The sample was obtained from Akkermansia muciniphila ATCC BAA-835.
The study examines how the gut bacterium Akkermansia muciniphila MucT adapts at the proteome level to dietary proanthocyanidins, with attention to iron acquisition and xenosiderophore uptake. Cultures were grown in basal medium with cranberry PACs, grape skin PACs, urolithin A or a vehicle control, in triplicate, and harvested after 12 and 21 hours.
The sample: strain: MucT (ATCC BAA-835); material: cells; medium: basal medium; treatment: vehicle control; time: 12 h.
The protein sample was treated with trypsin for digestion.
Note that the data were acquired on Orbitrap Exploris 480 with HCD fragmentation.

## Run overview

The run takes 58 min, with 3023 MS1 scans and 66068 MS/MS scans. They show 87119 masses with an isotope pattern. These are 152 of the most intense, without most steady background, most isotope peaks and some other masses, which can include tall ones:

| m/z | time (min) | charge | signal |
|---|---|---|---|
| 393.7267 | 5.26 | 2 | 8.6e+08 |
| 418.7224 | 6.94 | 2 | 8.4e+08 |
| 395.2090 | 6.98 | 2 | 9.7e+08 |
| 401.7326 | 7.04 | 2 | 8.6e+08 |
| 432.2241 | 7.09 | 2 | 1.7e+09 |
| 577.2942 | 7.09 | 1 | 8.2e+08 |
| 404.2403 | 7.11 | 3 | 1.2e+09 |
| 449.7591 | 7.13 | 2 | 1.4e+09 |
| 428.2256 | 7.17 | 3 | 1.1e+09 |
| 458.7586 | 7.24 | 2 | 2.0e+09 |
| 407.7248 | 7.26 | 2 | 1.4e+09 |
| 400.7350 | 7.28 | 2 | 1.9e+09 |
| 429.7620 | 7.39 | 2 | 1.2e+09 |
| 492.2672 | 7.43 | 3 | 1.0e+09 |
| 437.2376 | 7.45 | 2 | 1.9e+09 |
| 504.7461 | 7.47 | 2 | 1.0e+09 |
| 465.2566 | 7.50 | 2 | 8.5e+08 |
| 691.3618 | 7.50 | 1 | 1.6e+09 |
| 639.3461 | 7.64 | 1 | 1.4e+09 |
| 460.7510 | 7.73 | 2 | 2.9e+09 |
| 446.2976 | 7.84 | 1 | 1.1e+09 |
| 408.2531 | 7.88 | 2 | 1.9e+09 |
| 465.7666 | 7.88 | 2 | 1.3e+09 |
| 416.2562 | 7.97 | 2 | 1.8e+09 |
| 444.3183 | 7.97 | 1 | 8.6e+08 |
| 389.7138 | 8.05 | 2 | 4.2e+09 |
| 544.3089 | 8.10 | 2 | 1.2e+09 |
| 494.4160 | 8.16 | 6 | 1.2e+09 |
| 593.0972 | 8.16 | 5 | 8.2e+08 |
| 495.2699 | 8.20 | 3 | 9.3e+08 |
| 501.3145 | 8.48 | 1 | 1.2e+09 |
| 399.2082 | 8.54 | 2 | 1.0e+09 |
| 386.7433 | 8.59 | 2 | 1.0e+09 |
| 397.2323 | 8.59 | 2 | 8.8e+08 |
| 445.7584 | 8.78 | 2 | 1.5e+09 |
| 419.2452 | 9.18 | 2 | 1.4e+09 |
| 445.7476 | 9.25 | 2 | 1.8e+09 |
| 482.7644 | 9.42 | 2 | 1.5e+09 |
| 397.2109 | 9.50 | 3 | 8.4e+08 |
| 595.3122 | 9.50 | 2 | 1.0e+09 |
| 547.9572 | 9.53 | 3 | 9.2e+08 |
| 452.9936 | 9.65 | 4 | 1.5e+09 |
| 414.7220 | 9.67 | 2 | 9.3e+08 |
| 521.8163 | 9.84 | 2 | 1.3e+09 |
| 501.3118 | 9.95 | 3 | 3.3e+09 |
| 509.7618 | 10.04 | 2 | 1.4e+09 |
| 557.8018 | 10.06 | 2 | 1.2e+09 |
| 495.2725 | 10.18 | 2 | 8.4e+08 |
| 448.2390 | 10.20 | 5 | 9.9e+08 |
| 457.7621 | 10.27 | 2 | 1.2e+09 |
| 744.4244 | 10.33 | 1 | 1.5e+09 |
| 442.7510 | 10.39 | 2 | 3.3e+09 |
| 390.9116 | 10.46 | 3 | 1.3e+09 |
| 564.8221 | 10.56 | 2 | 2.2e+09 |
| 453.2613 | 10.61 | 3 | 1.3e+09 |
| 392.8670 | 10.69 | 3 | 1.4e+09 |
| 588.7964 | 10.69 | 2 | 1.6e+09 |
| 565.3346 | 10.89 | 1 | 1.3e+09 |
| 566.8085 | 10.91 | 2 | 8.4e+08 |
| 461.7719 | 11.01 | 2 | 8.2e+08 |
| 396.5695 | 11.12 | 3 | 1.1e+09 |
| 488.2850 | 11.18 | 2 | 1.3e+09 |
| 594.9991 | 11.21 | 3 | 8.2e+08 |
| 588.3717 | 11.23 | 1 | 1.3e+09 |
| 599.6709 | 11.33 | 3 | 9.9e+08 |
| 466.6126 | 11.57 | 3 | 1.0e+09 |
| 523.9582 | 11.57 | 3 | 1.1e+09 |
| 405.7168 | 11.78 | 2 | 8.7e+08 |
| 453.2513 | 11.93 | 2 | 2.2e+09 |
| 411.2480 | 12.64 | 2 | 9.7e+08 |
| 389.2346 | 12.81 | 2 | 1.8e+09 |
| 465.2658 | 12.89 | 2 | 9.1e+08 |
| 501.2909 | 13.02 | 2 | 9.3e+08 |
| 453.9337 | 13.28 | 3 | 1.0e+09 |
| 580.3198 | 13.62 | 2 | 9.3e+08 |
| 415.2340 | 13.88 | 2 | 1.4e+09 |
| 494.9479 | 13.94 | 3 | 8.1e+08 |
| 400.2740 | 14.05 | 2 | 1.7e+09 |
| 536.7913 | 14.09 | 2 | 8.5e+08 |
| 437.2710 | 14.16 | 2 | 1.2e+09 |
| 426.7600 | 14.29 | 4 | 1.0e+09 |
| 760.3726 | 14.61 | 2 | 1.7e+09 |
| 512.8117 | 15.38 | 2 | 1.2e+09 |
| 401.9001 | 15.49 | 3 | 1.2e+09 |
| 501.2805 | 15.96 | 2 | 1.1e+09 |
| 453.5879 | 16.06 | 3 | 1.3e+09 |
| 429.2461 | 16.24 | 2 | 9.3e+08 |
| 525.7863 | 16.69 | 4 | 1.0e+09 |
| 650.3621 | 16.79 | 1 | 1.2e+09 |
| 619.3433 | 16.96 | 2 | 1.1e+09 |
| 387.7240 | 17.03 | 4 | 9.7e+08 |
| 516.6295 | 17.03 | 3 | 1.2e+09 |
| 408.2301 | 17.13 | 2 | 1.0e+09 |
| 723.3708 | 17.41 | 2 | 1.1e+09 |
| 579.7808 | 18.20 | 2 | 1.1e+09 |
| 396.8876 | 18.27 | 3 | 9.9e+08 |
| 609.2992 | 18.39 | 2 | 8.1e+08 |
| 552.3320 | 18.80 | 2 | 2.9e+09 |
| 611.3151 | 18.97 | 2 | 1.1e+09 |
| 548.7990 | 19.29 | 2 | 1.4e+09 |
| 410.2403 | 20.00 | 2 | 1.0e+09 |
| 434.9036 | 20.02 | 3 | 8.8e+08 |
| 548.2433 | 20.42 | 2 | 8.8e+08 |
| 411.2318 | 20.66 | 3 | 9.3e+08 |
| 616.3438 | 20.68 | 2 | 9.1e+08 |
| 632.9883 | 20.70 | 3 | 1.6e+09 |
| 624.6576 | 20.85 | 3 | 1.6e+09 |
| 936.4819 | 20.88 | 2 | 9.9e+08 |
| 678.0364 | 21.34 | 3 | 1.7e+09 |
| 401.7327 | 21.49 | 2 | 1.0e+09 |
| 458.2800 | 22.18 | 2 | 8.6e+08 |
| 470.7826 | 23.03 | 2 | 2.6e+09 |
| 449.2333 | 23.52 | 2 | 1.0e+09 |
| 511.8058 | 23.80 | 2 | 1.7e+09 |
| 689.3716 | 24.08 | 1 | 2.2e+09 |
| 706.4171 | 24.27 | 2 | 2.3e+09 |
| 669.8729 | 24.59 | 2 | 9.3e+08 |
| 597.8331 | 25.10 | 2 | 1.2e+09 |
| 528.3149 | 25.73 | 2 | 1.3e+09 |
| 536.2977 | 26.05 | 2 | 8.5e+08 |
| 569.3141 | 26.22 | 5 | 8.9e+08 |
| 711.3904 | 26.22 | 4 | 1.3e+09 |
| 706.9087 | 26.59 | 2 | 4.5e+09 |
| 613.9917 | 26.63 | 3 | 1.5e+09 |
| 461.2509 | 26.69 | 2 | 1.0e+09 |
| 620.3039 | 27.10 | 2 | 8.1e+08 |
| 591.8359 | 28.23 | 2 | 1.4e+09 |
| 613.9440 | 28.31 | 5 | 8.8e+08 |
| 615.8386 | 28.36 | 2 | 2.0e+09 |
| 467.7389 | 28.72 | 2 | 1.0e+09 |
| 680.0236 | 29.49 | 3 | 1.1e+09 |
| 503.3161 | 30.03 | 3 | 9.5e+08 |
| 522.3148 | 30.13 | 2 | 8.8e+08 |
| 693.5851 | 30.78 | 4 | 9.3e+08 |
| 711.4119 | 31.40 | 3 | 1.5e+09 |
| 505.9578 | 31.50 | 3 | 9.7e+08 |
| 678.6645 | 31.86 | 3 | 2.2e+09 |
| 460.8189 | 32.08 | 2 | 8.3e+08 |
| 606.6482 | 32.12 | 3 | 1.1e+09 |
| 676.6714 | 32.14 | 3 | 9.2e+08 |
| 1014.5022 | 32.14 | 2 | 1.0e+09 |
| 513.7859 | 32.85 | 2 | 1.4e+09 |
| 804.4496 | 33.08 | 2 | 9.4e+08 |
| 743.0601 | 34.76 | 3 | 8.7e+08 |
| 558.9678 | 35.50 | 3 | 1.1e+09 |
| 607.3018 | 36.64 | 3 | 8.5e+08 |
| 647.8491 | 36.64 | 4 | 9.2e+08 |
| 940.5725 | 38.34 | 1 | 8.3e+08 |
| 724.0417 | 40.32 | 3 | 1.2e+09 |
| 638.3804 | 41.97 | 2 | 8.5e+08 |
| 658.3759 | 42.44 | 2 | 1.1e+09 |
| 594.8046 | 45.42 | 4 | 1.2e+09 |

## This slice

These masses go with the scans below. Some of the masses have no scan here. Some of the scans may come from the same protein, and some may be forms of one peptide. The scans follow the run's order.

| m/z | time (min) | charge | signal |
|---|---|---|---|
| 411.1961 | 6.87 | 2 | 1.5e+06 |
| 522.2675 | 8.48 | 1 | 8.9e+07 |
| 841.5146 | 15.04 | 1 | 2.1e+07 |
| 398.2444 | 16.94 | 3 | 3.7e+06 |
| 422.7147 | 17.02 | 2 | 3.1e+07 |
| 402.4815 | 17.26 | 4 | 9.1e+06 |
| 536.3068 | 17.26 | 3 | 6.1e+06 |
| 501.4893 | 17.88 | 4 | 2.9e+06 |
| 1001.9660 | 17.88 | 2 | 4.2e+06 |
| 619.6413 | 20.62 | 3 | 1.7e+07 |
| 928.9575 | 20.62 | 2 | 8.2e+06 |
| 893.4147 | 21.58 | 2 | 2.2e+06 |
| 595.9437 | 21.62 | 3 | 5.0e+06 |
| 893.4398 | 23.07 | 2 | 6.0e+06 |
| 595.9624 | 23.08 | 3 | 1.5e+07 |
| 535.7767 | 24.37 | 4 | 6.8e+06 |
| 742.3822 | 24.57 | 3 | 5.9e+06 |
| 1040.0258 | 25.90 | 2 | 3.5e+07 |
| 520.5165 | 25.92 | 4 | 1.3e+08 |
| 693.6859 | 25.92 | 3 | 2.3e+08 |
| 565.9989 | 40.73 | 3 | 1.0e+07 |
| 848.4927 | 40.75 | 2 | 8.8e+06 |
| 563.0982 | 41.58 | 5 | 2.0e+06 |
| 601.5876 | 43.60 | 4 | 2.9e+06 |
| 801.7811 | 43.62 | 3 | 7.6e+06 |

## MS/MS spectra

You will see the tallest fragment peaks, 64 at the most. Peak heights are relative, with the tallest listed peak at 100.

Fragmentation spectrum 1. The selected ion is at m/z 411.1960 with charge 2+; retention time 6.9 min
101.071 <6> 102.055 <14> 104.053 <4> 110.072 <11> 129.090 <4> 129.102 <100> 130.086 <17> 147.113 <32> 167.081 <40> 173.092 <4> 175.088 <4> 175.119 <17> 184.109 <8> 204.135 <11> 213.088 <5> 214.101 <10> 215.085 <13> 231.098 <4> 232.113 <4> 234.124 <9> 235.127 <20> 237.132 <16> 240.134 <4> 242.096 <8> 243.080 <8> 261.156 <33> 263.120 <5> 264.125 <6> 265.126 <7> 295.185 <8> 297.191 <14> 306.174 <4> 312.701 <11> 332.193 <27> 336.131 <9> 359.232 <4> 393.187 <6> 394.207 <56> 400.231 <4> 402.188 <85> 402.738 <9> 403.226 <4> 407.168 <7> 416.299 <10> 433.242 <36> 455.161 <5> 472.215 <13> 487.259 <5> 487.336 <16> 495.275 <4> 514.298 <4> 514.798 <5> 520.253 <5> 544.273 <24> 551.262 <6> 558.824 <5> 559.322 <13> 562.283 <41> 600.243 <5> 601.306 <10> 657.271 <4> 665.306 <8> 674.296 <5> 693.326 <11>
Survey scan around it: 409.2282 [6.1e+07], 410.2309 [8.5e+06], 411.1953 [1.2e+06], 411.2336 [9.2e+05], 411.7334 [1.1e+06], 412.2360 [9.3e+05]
Annotated peaks: y1 (147.113), y2 (204.135), y3 (261.156), y4 (332.193), y5 (433.242), y6 (562.283), y7 (693.326), y1-H2O (129.102), y1-NH3 (130.086), y6-H2O (544.273), b2-H2O (242.096), b2-NH3 (243.080), b6-H2O (600.243), b7-H2O (657.271), a1 (101.071), a2 (232.113), parent-H2O++ (402.188), imm E (102.055), imm M (104.053)
Putative IDs:
1) QMETAGGK	99%
Source protein: tRNA-2-methylthio-N(6)-dimethylallyladenosine synthase (miaB, B2UQE7)

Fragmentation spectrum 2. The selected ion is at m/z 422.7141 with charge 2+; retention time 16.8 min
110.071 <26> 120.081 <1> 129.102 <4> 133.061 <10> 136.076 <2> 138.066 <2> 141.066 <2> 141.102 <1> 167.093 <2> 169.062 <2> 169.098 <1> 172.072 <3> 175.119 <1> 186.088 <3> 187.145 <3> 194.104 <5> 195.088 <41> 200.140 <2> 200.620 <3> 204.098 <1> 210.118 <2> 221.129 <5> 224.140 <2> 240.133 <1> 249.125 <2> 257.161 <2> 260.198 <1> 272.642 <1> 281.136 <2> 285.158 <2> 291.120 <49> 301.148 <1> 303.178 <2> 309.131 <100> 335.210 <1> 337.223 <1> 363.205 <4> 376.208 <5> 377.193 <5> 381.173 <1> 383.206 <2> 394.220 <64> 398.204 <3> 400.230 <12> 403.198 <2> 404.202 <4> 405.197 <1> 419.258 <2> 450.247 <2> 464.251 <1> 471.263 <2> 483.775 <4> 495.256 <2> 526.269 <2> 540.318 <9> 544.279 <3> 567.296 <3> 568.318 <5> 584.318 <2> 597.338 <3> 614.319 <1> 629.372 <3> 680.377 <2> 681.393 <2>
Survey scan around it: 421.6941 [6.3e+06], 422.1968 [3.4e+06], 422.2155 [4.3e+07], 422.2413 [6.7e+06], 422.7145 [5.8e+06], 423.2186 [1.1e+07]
Annotated peaks: y1 (133.061), y2 (204.098), y3 (301.148), y4 (398.204), y5 (495.256), b2 (249.125), b5 (544.279), y2-H2O (186.088), y4-NH3 (381.173), b5-H2O (526.269), a2 (221.129), imm F (120.081)
Putative IDs:
1) TFTPPPAN	90%
Source protein: Ferritin (Amuc_1703, B2UM77)

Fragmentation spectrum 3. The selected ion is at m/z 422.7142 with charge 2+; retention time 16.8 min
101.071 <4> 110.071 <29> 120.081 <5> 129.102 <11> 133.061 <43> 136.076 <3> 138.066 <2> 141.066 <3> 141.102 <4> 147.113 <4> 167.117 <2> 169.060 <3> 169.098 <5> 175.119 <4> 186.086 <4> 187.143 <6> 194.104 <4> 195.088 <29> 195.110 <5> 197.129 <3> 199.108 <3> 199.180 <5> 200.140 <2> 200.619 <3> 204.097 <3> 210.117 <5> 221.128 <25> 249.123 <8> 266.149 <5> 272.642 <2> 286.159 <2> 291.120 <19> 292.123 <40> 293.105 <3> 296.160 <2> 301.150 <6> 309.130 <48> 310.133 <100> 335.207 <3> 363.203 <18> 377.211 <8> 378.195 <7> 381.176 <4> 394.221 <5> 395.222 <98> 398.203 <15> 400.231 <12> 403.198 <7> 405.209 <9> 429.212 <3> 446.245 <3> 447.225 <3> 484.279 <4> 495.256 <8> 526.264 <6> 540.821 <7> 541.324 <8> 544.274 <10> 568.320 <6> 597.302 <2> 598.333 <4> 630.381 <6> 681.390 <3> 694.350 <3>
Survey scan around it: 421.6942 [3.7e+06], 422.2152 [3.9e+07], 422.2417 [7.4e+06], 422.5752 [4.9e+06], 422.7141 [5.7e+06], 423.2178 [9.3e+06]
Same precursor as scan 2 and at about the same time. Recurring here: scan 2's b2, b5, y1, y2, y3, y4 and y5.
Annotated peaks: y1 (133.061), y2 (204.097), y3 (301.150), y4 (398.203), y5 (495.256), b2 (249.123), b4 (447.225), b5 (544.274), y2-H2O (186.086), y4-NH3 (381.176), b4-H2O (429.212), b5-H2O (526.264), b7-H2O (694.350), a2 (221.128), imm F (120.081)
Putative IDs:
1) TFTPPPAN	99%
Source protein: Ferritin (Amuc_1703, B2UM77)

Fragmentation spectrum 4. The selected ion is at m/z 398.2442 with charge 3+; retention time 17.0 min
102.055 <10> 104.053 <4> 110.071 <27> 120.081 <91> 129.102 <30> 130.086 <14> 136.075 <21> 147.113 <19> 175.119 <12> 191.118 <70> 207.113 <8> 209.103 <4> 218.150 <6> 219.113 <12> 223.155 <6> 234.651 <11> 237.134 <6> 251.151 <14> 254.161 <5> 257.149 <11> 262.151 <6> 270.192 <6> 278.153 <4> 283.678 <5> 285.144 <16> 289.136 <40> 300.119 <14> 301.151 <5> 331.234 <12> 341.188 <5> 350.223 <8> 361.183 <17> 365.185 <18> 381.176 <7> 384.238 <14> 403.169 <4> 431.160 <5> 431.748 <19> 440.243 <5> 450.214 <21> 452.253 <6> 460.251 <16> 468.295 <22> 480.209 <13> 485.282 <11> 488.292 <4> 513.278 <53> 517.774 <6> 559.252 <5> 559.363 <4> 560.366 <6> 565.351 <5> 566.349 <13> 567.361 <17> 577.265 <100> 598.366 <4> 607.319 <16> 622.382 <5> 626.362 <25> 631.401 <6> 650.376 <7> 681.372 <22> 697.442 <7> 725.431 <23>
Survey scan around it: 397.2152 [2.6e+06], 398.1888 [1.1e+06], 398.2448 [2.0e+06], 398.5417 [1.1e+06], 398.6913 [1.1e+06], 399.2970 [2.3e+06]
Annotated peaks: y1 (147.113), y2 (218.150), y3 (331.234), y4 (468.295), y4++ (234.651), y5 (567.361), b2 (270.192), b3 (384.238), b4 (513.278), b5 (626.362), b6 (725.431), b7++ (431.748), b8++ (488.292), y1-H2O (129.102), y1-NH3 (130.086), a4 (485.282), a5 (598.366), imm E (102.055), imm H (110.071)
Putative IDs:
1) RINELVHLAK	99%
Source protein: Ferritin (Amuc_1703, B2UM77)

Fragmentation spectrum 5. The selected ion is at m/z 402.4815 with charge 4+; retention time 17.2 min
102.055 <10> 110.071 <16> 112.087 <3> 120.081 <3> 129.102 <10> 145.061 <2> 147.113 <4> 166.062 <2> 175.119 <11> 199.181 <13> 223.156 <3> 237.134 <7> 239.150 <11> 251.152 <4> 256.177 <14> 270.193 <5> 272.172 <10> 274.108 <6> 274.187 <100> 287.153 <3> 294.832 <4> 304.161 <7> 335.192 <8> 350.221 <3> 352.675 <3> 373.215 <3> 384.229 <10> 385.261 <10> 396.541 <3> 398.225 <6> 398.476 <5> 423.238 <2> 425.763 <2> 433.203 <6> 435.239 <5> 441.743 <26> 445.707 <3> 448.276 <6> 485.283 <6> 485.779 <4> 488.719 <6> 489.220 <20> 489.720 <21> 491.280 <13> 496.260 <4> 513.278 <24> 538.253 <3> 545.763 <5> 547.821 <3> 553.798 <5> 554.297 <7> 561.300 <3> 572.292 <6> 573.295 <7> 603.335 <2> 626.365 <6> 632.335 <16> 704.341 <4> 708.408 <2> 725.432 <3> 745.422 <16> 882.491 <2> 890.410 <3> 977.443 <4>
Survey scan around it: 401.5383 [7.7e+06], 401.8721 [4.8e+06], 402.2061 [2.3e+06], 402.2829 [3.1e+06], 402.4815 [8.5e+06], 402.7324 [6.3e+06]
Compared with scan 4, the neutral mass is about 414.19 Da heavier. Shared peaks include scan 4's b2, b4, b5 and b6. Shifted by that mass, divided by the ion's charge: scan 4's y1 to 561.300 (y4 here), y2 to 632.335 (y5 here), y3 to 745.422 (y6 here), y4++ to 441.743 (y7++ here).
Annotated peaks: y1 (175.119), y2 (304.161), y3 (433.203), y4 (561.300), y5 (632.335), y6 (745.422), y6++ (373.215), y7++ (441.743), y7+++ (294.832), y8++ (491.280), y9++ (547.821), b2 (270.193), b4 (513.278), b5 (626.365), b6 (725.432), y10-H2O++ (603.335), b6-NH3 (708.408), b7-NH3++ (423.238), a4 (485.283), parent-NH3++++ (398.225), LVH internal (350.221), imm E (102.055), imm H (110.071), imm R-NH3 (112.087), parent-NH3++++ iso1 (398.476)
Putative IDs:
1) RINELVHLAKEER	99%
Source protein: Ferritin (Amuc_1703, B2UM77)

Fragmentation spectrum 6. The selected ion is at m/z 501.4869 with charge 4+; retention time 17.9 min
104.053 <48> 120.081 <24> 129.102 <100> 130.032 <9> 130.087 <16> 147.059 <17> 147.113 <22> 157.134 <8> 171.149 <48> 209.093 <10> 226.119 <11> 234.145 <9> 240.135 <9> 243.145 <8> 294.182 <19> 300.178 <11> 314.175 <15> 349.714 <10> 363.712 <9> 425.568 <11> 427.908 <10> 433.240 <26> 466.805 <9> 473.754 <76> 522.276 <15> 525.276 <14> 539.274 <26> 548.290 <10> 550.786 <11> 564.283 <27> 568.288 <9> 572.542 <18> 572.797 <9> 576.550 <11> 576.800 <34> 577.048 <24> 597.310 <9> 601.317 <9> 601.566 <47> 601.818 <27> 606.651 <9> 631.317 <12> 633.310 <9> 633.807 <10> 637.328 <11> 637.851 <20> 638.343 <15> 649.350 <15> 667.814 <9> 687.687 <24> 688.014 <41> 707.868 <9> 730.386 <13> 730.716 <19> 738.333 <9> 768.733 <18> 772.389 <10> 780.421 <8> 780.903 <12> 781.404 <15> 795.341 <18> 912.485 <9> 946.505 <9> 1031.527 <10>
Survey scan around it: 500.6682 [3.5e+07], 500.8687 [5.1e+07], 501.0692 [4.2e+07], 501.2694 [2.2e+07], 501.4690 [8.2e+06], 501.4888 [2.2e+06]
Annotated peaks: y1 (147.113), y2 (234.145), y4 (433.240), y5 (564.283), y6 (738.333), y7 (795.341), b5++ (314.175), b6++ (363.712), b8 (946.505), b8++ (473.754), b9++ (539.274), b11++ (633.310), y1-H2O (129.102), y1-NH3 (130.087), imm M (104.053), b11++ iso1 (633.807)
Putative IDs:
1) HRPHVVYGMMGC(+71.04)MAQSK	90%
Source protein: tRNA-2-methylthio-N(6)-dimethylallyladenosine synthase (miaB, B2UQE7)

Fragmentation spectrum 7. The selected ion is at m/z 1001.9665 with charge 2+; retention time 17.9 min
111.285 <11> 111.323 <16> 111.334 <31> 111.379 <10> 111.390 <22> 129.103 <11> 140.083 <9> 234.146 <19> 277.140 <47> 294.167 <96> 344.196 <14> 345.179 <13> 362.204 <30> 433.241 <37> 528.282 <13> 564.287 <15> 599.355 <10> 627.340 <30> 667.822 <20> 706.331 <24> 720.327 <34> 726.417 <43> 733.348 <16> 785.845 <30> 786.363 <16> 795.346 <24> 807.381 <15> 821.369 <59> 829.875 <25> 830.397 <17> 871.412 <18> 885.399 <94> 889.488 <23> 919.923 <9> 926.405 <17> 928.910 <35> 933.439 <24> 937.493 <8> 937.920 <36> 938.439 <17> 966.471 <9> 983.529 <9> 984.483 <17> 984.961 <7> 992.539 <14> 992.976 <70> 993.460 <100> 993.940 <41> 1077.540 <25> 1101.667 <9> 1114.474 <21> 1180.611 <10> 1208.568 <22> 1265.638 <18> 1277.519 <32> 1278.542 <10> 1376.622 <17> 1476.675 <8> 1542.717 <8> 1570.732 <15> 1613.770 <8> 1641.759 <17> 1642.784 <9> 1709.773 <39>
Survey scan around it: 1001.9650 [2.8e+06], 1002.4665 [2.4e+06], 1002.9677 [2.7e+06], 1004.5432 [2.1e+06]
The same neutral mass as scan 6, in a different charge state and at about the same time. The peaks in common include that scan's y2, y4, y5 and y7.
Annotated peaks: y2 (234.146), y3 (362.204), y4 (433.241), y5 (564.287), y7 (795.346), y8 (926.405), y11 (1277.519), y15 (1709.773), y16++ (933.439), b2 (294.167), b4 (528.282), b5 (627.340), b6 (726.417), b7 (889.488), b9 (1077.540), b10 (1208.568), b12++ (720.327), b13++ (785.845), b14 (1641.759), b14++ (821.369), b15++ (885.399), b16++ (928.910), y1-H2O (129.103), y3-H2O (344.196), y3-NH3 (345.179), b2-NH3 (277.140), b16-H2O++ (919.923), a5 (599.355), parent-H2O++ (992.976), parent-NH3++ (993.460)
Putative IDs:
1) HRPHVVYGMMGC(+71.04)MAQSK	75%
Source protein: tRNA-2-methylthio-N(6)-dimethylallyladenosine synthase (miaB, B2UQE7), if the peptide is right

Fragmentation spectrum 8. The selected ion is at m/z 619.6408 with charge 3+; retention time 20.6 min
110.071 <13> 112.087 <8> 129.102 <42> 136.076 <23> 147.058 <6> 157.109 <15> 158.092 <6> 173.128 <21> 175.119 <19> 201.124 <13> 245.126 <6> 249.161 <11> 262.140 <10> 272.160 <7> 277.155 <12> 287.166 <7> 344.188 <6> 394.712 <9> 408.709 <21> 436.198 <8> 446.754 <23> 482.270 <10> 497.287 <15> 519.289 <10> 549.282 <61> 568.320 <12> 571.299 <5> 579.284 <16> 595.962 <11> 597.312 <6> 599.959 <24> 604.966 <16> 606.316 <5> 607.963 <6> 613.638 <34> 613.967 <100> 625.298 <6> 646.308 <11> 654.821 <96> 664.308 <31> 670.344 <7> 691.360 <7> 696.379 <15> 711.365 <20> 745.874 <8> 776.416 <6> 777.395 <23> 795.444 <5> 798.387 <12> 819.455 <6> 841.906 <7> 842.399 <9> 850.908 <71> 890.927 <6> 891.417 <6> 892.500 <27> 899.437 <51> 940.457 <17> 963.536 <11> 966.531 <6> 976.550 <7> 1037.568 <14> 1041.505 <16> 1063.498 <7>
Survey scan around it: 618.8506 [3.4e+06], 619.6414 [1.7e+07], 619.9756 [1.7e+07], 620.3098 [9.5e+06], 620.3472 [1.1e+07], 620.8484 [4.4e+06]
Annotated peaks: y1 (175.119), y3 (436.198), y4 (549.282), y5 (664.308), y6 (777.395), y7 (940.457), y8 (1041.505), y13++ (850.908), b4++ (287.166), b5++ (344.188), b6++ (408.709), b9++ (597.312), b10++ (654.821), b11++ (711.365), b12++ (798.387), b13++ (841.906), y1-H2O (157.109), y1-NH3 (158.092), y2-NH3 (245.126), y13-NH3++ (842.399), b5-NH3 (670.344), b8-NH3 (1063.498), parent-H2O+++ (613.638), parent-NH3+++ (613.967), YL-CO internal (249.161), YL internal (277.155), imm R-NH3 (112.087), imm Y (136.076)
Putative IDs:
1) RPYRNETYLDLC(+71.04)SR	75%
Source protein: tRNA-2-methylthio-N(6)-dimethylallyladenosine synthase (miaB, B2UQE7), if the peptide is right

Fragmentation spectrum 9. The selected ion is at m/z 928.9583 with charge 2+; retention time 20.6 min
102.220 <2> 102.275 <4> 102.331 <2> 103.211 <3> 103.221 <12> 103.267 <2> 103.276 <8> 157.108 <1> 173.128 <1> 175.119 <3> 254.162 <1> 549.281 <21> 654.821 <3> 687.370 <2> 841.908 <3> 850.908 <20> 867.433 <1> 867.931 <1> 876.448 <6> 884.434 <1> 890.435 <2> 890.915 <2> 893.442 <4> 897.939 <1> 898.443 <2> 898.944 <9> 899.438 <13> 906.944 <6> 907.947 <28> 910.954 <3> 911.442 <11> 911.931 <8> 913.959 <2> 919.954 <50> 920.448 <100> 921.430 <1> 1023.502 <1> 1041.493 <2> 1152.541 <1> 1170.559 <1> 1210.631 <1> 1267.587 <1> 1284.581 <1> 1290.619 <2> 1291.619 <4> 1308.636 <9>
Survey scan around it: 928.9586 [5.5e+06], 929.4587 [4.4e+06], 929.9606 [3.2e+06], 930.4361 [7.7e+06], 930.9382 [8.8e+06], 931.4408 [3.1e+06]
Annotated peaks: y1 (175.119), y4 (549.281), y8 (1041.493), y9 (1170.559), y10 (1284.581), y13++ (850.908), b2 (254.162), b5 (687.370), b10 (1308.636), b10++ (654.821), b13++ (841.908), y1-H2O (157.108), y8-H2O (1023.502), y9-H2O (1152.541), b7-H2O (899.438), b10-H2O (1290.619), b10-NH3 (1291.619), parent-H2O++ (919.954), parent-NH3++ (920.448)
Putative IDs:
1) RPYRNETYLDLC(+71.04)SR	70%
Source protein: tRNA-2-methylthio-N(6)-dimethylallyladenosine synthase (miaB, B2UQE7), if the peptide is right

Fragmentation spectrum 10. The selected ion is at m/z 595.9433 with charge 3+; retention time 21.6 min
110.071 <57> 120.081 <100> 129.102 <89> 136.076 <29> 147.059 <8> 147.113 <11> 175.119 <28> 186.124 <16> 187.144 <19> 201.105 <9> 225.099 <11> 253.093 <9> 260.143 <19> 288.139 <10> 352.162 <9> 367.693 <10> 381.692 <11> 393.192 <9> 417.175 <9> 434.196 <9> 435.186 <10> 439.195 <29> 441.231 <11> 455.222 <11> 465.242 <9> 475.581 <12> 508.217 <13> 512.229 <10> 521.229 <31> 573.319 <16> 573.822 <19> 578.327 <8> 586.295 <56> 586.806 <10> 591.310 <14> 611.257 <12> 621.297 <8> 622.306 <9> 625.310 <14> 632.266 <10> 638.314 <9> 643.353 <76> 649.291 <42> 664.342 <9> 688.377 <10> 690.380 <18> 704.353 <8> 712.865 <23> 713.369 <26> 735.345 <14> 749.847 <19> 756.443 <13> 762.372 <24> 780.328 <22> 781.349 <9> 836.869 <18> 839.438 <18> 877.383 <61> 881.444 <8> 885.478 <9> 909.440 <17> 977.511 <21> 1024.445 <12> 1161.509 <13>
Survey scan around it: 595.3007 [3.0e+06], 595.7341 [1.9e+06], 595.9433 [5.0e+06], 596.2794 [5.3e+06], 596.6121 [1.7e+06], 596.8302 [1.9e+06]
Annotated peaks: y1 (175.119), y4 (434.196), y5 (521.229), y6 (649.291), y7 (780.328), y8 (877.383), y8++ (439.195), y9 (1024.445), y10 (1161.509), y13++ (749.847), y14++ (836.869), b2 (288.139), b4 (512.229), b5 (625.310), b6 (762.372), b6++ (381.692), b7 (909.440), b7++ (455.222), y4-NH3 (417.175), y6-NH3 (632.266), a2 (260.143), a7 (881.444), SH internal (225.099), imm H (110.071), imm F (120.081)
Putative IDs:
1) LC(+71.04)SHIHFPMQSGSDR	90%
Source protein: tRNA-2-methylthio-N(6)-dimethylallyladenosine synthase (miaB, B2UQE7)

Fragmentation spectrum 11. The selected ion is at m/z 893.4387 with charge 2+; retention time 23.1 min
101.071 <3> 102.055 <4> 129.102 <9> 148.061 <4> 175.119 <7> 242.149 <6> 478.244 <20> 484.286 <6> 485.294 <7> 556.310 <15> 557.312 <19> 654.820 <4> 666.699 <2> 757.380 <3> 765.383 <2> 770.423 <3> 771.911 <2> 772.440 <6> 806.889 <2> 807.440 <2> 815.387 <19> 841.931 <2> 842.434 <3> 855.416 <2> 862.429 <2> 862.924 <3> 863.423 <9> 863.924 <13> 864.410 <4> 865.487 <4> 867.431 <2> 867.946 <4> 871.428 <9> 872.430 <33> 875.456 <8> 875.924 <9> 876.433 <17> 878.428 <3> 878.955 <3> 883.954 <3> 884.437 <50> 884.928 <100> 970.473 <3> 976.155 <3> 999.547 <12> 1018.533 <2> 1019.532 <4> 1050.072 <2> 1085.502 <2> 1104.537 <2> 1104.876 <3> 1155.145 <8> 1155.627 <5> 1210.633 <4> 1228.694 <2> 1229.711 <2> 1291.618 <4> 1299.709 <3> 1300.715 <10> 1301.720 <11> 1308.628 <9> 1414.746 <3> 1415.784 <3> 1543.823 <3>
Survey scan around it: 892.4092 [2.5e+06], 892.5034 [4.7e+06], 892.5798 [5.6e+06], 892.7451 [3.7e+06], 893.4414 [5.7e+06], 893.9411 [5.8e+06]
Annotated peaks: y1 (175.119), y4 (478.244), y8 (970.473), y13++ (815.387), b10 (1308.628), b10++ (654.820), b10-NH3 (1291.618), parent-H2O++ (884.437), parent-NH3++ (884.928), imm E (102.055)
Putative IDs:
1) RPYRNETYLDLCSR	90%
Source protein: tRNA-2-methylthio-N(6)-dimethylallyladenosine synthase (miaB, B2UQE7)

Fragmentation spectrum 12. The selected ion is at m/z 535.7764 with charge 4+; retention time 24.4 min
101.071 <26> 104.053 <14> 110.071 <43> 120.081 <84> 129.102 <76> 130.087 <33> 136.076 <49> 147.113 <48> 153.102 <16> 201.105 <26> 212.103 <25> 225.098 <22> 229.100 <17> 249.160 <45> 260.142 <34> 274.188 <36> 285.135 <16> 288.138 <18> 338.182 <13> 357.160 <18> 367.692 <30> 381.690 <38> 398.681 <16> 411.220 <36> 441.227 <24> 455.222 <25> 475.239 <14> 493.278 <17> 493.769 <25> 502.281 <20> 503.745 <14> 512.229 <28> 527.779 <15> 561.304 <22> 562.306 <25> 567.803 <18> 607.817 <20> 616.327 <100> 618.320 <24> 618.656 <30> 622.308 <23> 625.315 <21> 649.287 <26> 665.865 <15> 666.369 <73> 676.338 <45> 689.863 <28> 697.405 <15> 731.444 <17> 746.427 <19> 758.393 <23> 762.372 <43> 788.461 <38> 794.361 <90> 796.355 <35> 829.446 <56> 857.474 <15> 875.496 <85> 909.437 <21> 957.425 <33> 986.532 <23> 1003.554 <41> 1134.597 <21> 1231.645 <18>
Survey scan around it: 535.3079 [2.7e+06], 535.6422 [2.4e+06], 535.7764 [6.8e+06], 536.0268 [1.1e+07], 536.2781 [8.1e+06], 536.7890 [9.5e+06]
Relative to scan 10, the neutral mass is about 354.27 Da heavier. Recurring here: that scan's b2, b4, b5, b6, b6++, b7 and b7++. Moved by the same mass: scan 10's y4 to 788.461 (y7 here), y5 to 875.496 (y8 here), y6 to 1003.554 (y9 here), y7 to 1134.597 (y10 here), y8 to 1231.645 (y11 here).
Annotated peaks: y1 (147.113), y6 (731.444), y7 (788.461), y8 (875.496), y9 (1003.554), y9++ (502.281), y10 (1134.597), y10++ (567.803), y11 (1231.645), y11++ (616.327), y11+++ (411.220), y12++ (689.863), y13++ (758.393), y16+++ (618.320), y17+++ (676.338), b2 (288.138), b4 (512.229), b5 (625.315), b6 (762.372), b6++ (381.690), b7 (909.437), b7++ (455.222), b8++ (503.745), y1-H2O (129.102), y1-NH3 (130.087), y9-NH3 (986.532), y9-H2O++ (493.278), y9-NH3++ (493.769), y11-NH3++ (607.817), b3-H2O (357.160), a2 (260.142), PM-CO internal (201.105), SH internal (225.098), PM internal (229.100), HF internal (285.135), SHI internal (338.182), SHIH internal (475.239), imm Q (101.071), imm M (104.053), imm H (110.071), imm F (120.081), y16+++ iso1 (618.656)
Putative IDs:
1) LC(+71.04)SHIHFPMQSGSDRILK	90%
Source protein: tRNA-2-methylthio-N(6)-dimethylallyladenosine synthase (miaB, B2UQE7)

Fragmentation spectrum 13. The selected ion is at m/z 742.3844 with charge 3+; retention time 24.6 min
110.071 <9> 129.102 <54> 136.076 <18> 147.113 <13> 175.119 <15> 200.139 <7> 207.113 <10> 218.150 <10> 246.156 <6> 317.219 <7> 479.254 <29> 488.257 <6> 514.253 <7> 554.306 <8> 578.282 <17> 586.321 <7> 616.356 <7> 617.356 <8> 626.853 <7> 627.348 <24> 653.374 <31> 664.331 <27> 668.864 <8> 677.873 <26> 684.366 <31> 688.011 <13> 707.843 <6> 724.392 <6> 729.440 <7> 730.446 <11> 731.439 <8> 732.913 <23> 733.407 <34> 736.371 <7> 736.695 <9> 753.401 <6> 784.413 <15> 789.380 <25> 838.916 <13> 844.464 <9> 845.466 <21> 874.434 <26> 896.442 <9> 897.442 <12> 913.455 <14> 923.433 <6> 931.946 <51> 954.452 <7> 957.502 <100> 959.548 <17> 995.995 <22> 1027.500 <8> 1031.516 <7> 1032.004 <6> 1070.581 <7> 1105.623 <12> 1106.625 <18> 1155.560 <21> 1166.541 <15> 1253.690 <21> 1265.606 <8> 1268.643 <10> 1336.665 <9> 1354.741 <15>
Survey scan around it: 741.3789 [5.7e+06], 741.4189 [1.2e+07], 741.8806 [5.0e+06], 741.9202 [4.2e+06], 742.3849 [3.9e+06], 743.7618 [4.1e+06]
Annotated peaks: y1 (175.119), y2 (246.156), y8 (957.502), y8++ (479.254), y9 (1070.581), b6 (554.306), b7 (653.374), b8 (784.413), b9 (913.455), b10 (1027.500), b10++ (514.253), b11 (1155.560), b11++ (578.282), b12 (1268.643)
Putative IDs:
1) RGTPAAVMENQIPEEVKEAR	90%
Source protein: tRNA-2-methylthio-N(6)-dimethylallyladenosine synthase (miaB, B2UQE7)
Likely interfering peptide: KTFFLDLKQNAR [z=2] - y4 (488.257), y5 (616.356), y6 (729.440), y7 (844.464)

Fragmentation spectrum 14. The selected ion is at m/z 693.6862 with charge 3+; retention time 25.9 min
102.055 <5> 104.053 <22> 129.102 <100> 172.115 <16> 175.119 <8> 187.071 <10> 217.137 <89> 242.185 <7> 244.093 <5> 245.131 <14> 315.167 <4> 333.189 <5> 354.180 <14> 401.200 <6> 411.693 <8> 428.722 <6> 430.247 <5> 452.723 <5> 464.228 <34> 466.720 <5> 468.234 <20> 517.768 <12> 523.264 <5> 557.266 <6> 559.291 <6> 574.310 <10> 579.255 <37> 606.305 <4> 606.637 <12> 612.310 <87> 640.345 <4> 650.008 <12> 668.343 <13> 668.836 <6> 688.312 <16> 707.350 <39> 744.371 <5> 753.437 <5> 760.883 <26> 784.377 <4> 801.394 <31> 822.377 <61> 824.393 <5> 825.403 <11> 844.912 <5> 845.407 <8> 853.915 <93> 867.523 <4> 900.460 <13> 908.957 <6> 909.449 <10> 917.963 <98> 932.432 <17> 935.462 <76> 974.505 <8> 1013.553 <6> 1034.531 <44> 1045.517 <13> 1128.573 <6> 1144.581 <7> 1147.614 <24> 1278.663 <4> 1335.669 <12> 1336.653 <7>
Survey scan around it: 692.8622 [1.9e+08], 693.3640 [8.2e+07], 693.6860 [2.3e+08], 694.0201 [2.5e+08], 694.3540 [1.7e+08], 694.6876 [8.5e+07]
Annotated peaks: y1 (175.119), y3 (333.189), y4 (464.228), y5 (579.255), y6 (707.350), y6++ (354.180), y7 (822.377), y7++ (411.693), y8 (935.462), y8++ (468.234), y9 (1034.531), y9++ (517.768), y10 (1147.614), y10++ (574.310), y11 (1278.663), y12 (1335.669), y12++ (668.343), y14++ (760.883), y15++ (825.403), y16++ (853.915), y17++ (917.963), y17+++ (612.310), y18++ (974.505), y18+++ (650.008), b2 (245.131), b4 (430.247), b5 (559.291), b7 (744.371), b8 (801.394), b8++ (401.200), b9 (932.432), b9++ (466.720), b10 (1045.517), b10++ (523.264), b11 (1144.581), y16-H2O++ (844.912), y16-NH3++ (845.407), y17-H2O++ (908.957), y17-NH3++ (909.449), a2 (217.137), GE internal (187.071), IK internal (242.185), GEG internal (244.093), KGE internal (315.167), imm E (102.055), imm M (104.053)
Putative IDs:
1) MIKGEGQGMLVLDKDMSAR	99%
Source protein: Ferritin (Amuc_1703, B2UM77)

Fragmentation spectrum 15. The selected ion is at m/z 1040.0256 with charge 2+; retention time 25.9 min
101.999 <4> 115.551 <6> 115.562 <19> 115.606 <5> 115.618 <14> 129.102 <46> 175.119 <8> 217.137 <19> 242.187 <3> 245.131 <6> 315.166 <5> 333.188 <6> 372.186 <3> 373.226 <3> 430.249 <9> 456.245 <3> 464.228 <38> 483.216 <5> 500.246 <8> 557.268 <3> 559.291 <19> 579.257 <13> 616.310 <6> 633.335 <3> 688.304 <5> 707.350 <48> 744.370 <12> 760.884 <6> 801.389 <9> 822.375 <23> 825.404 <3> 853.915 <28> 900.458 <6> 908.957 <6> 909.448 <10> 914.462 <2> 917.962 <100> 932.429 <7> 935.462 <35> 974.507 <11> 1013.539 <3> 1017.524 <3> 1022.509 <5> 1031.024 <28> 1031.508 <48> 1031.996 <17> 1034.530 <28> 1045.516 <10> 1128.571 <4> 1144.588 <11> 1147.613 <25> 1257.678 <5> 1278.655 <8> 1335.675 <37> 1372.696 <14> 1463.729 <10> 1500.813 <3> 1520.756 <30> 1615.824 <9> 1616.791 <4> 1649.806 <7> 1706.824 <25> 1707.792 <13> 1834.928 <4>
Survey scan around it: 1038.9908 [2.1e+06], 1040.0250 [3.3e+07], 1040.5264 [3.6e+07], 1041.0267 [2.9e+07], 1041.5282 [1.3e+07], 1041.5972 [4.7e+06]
The same neutral mass as scan 14, in a different charge state and at about the same time. Shared peaks include scan 14's y10, y11, y12, y14++, y15++, y16++, y17++ and y18++.
Annotated peaks: y1 (175.119), y3 (333.188), y4 (464.228), y5 (579.257), y6 (707.350), y7 (822.375), y8 (935.462), y9 (1034.530), y10 (1147.613), y11 (1278.655), y12 (1335.675), y13 (1463.729), y14 (1520.756), y14++ (760.884), y15 (1649.806), y15++ (825.404), y16 (1706.824), y16++ (853.915), y17 (1834.928), y17++ (917.962), y18++ (974.507), b2 (245.131), b3 (373.226), b4 (430.249), b5 (559.291), b6 (616.310), b7 (744.370), b8 (801.389), b9 (932.429), b10 (1045.516), b11 (1144.588), b12 (1257.678), b13 (1372.696), b15 (1615.824), y17-H2O++ (908.957), y17-NH3++ (909.448), a2 (217.137), a10 (1017.524), parent-H2O++ (1031.024), parent-NH3++ (1031.508), IK internal (242.187), KGE internal (315.166), KGEG internal (372.186)
Putative IDs:
1) MIKGEGQGMLVLDKDMSAR	99%
Source protein: Ferritin (Amuc_1703, B2UM77)

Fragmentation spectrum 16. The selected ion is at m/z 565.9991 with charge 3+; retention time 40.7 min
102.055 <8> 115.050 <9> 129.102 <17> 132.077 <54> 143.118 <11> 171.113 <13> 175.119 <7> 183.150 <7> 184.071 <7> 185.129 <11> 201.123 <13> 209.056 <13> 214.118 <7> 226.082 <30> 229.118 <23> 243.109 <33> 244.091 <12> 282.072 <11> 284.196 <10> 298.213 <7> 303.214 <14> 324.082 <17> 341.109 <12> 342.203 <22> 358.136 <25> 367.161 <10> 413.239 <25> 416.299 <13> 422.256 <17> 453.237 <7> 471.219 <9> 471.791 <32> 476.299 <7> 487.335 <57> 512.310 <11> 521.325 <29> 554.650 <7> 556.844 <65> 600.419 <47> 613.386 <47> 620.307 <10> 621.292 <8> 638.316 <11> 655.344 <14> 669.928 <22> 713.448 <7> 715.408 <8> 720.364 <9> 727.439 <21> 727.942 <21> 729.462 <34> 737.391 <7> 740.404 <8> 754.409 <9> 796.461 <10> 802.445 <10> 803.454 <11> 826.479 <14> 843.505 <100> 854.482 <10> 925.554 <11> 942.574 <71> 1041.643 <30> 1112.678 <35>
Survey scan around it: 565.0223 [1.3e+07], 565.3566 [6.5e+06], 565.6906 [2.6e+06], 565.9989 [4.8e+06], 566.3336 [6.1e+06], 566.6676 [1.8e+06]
Annotated peaks: y2 (303.214), y3 (416.299), y4 (487.335), y5 (600.419), y6 (729.462), y7 (843.505), y7++ (422.256), y8 (942.574), y8++ (471.791), y9 (1041.643), y9++ (521.325), y10 (1112.678), y10++ (556.844), y11++ (613.386), y12++ (669.928), y13++ (727.439), b2 (243.109), b3 (358.136), b4 (471.219), b6 (655.344), b7 (754.409), y1-H2O (129.102), y7-NH3 (826.479), y8-NH3 (925.554), b2-NH3 (226.082), b3-NH3 (341.109), b6-NH3 (638.316), AV-CO internal (143.118), AV internal (171.113), LA internal (185.129), DL-CO internal (201.123), VN internal (214.118), DL internal (229.118), QD internal (244.091), LAV internal (284.196), LLA internal (298.213), DLL internal (342.203), DLLA internal (413.239), imm E (102.055), y13++ iso1 (727.942)
Putative IDs:
1) NQDLLAVVNEIAIRK	99%
Source protein: tRNA-2-methylthio-N(6)-dimethylallyladenosine synthase (miaB, B2UQE7)

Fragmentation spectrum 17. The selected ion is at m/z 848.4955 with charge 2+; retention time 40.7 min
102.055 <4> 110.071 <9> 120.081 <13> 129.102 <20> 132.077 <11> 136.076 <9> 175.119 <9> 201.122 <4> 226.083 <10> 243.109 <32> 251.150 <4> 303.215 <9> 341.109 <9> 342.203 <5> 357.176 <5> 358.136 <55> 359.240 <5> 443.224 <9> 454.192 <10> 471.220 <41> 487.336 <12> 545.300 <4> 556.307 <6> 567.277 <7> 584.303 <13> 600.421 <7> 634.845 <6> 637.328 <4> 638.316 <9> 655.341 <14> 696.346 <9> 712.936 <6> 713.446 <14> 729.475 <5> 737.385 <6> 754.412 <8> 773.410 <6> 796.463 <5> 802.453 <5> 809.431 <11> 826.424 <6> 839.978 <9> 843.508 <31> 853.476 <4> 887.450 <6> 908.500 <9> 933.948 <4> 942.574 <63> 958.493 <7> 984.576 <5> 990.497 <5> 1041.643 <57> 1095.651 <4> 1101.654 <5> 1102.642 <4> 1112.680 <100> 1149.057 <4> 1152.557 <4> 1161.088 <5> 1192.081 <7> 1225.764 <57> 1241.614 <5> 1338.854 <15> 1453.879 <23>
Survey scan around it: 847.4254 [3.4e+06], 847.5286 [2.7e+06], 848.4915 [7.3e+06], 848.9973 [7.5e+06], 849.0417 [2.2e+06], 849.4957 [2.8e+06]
The same neutral mass as scan 16, at another charge and at about the same time. The peaks in common include that scan's b7, y2, y4, y5, y7, y8, y9 and y10.
Annotated peaks: y2 (303.215), y4 (487.336), y5 (600.421), y7 (843.508), y8 (942.574), y9 (1041.643), y10 (1112.680), y11 (1225.764), y12 (1338.854), y13 (1453.879), b2 (243.109), b3 (358.136), b4 (471.220), b5 (584.303), b6 (655.341), b7 (754.412), b8 (853.476), y1-H2O (129.102), y10-NH3 (1095.651), b2-NH3 (226.083), b3-NH3 (341.109), b4-NH3 (454.192), b5-NH3 (567.277), b6-H2O (637.328), b6-NH3 (638.316), b7-NH3 (737.385), a4 (443.224), a5 (556.307), parent-NH3++ (839.978), DLL internal (342.203), QDL internal (357.176), imm E (102.055)
Putative IDs:
1) NQDLLAVVNEIAIRK	99%
Source protein: tRNA-2-methylthio-N(6)-dimethylallyladenosine synthase (miaB, B2UQE7)
Likely interfering peptide: RFSFSALVVSGDMEGRVGFGFGKANEVADAIR [z=4] - y1 (175.119), y3 (359.240), b6 (696.346), b7 (809.431), b8 (908.500), y9 (958.493)

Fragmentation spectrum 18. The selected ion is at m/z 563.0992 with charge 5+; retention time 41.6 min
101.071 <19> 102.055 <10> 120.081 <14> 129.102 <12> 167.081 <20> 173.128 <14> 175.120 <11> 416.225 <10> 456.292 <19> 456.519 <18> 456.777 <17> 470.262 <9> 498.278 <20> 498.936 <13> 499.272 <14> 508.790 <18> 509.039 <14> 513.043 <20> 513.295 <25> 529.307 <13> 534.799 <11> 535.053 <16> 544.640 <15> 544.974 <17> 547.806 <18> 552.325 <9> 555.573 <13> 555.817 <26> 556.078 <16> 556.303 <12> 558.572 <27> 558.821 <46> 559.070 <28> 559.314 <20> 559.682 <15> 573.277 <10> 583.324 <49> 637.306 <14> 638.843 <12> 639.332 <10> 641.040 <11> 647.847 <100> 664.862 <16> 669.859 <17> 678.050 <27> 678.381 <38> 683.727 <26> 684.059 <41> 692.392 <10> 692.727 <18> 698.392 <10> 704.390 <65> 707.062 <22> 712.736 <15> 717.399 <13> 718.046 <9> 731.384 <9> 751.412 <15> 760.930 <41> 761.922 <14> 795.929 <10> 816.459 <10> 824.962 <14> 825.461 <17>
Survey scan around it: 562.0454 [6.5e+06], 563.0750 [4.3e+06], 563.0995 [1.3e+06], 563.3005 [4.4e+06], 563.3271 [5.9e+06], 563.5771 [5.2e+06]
Annotated peaks: y1 (175.120), y8++ (498.278), y9++ (547.806), y10++ (583.324), y11++ (647.847), y12++ (704.390), y13++ (760.930), y14++ (824.962), y11-H2O++ (638.843), y11-NH3++ (639.332), y14-NH3++ (816.459), b12-H2O++ (573.277), b13-H2O++ (637.306), a1 (101.071), imm E (102.055), imm F (120.081), y14++ iso1 (825.461)
Putative IDs:
1) QMETAGGKGGFVQLLEAVHEVEGIRR	90%
Source protein: tRNA-2-methylthio-N(6)-dimethylallyladenosine synthase (miaB, B2UQE7)

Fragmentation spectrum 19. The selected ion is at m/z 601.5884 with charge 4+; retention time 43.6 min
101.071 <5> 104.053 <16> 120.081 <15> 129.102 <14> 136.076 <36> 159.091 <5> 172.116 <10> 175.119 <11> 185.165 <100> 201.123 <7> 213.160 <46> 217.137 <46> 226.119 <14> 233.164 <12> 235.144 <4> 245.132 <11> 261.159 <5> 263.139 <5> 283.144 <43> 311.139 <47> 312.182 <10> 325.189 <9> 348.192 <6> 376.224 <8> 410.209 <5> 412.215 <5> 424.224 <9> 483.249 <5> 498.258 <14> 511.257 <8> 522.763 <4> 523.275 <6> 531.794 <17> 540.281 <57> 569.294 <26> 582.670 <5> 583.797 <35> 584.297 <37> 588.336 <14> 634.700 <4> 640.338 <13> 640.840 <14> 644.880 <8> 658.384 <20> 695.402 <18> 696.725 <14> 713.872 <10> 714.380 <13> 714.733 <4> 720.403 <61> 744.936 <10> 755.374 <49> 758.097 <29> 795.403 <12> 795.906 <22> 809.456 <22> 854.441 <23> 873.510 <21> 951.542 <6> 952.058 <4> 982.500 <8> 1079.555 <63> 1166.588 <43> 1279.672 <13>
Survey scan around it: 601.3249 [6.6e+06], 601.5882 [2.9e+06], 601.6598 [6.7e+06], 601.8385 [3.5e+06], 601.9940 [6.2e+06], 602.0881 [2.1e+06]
Annotated peaks: y1 (175.119), y9++ (531.794), y10++ (588.336), y11++ (644.880), y12++ (695.402), y13++ (744.936), y14++ (809.456), y15++ (873.510), y15+++ (582.670), y17++ (951.542), y17+++ (634.700), y18+++ (658.384), y19+++ (696.725), y20+++ (720.403), y21+++ (758.097), b2 (245.132), a2 (217.137), imm Q (101.071), imm M (104.053), imm Y (136.076)
Putative IDs:
1) MLADAGVKEVTLLGQIVNRYGR	99%
Source protein: tRNA-2-methylthio-N(6)-dimethylallyladenosine synthase (miaB, B2UQE7)
Likely interfering peptide: IVYFISPQVWAWHR [z=3] - b2 (213.160), b3 (376.224), y3 (498.258), y4 (569.294), y5 (755.374), y6 (854.441), y7 (982.500), y8 (1079.555), y9 (1166.588), y10 (1279.672)

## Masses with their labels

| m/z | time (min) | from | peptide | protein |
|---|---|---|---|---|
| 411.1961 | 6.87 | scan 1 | QMETAGGK | miaB |
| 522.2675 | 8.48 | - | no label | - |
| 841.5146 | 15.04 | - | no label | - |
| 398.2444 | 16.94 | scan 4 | RINELVHLAK | Ferritin (B2UM77) |
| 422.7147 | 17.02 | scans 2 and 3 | TFTPPPAN | Ferritin (B2UM77) |
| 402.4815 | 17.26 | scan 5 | RINELVHLAKEER | Ferritin (B2UM77) |
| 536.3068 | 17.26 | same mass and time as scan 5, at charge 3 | RINELVHLAKEER | Ferritin (B2UM77) |
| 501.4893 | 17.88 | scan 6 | HRPHVVYGMMGC(+71.04)MAQSK | miaB |
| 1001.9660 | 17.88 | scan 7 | HRPHVVYGMMGC(+71.04)MAQSK (uncertain) | miaB, if the peptide is right |
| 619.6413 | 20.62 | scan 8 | RPYRNETYLDLC(+71.04)SR (uncertain) | miaB, if the peptide is right |
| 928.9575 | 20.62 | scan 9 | RPYRNETYLDLC(+71.04)SR (uncertain) | miaB, if the peptide is right |
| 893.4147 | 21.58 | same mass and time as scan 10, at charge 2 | LC(+71.04)SHIHFPMQSGSDR | miaB |
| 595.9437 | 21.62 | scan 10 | LC(+71.04)SHIHFPMQSGSDR | miaB |
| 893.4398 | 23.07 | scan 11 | RPYRNETYLDLCSR | miaB |
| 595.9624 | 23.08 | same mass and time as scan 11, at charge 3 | RPYRNETYLDLCSR | miaB |
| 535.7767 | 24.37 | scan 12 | LC(+71.04)SHIHFPMQSGSDRILK | miaB |
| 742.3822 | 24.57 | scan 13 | RGTPAAVMENQIPEEVKEAR | miaB |
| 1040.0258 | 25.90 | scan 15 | MIKGEGQGMLVLDKDMSAR | Ferritin (B2UM77) |
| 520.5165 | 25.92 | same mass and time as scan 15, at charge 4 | MIKGEGQGMLVLDKDMSAR | Ferritin (B2UM77) |
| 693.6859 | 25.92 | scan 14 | MIKGEGQGMLVLDKDMSAR | Ferritin (B2UM77) |
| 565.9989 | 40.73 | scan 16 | NQDLLAVVNEIAIRK | miaB |
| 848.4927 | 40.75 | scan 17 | NQDLLAVVNEIAIRK | miaB |
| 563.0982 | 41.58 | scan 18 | QMETAGGKGGFVQLLEAVHEVEGIRR | miaB |
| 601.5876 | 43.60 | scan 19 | MLADAGVKEVTLLGQIVNRYGR | miaB |
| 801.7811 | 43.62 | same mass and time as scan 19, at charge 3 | MLADAGVKEVTLLGQIVNRYGR | miaB |

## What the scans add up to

- Scans 1, 6, 10, 11, 12, 13, 16, 17, 18 and 19: 9 peptides of tRNA-2-methylthio-N(6)-dimethylallyladenosine synthase (miaB, B2UQE7). These scans cover residues 70-86, 200-247, 272-289, 293-306 and 356-390 of its 458 residues. Scans 7, 8 and 9 may belong here too.
- Scans 2, 3, 4, 5, 14 and 15: 4 peptides of Ferritin (Amuc_1703, B2UM77). These scans cover residues 95-107 and 138-164 of its 164 residues.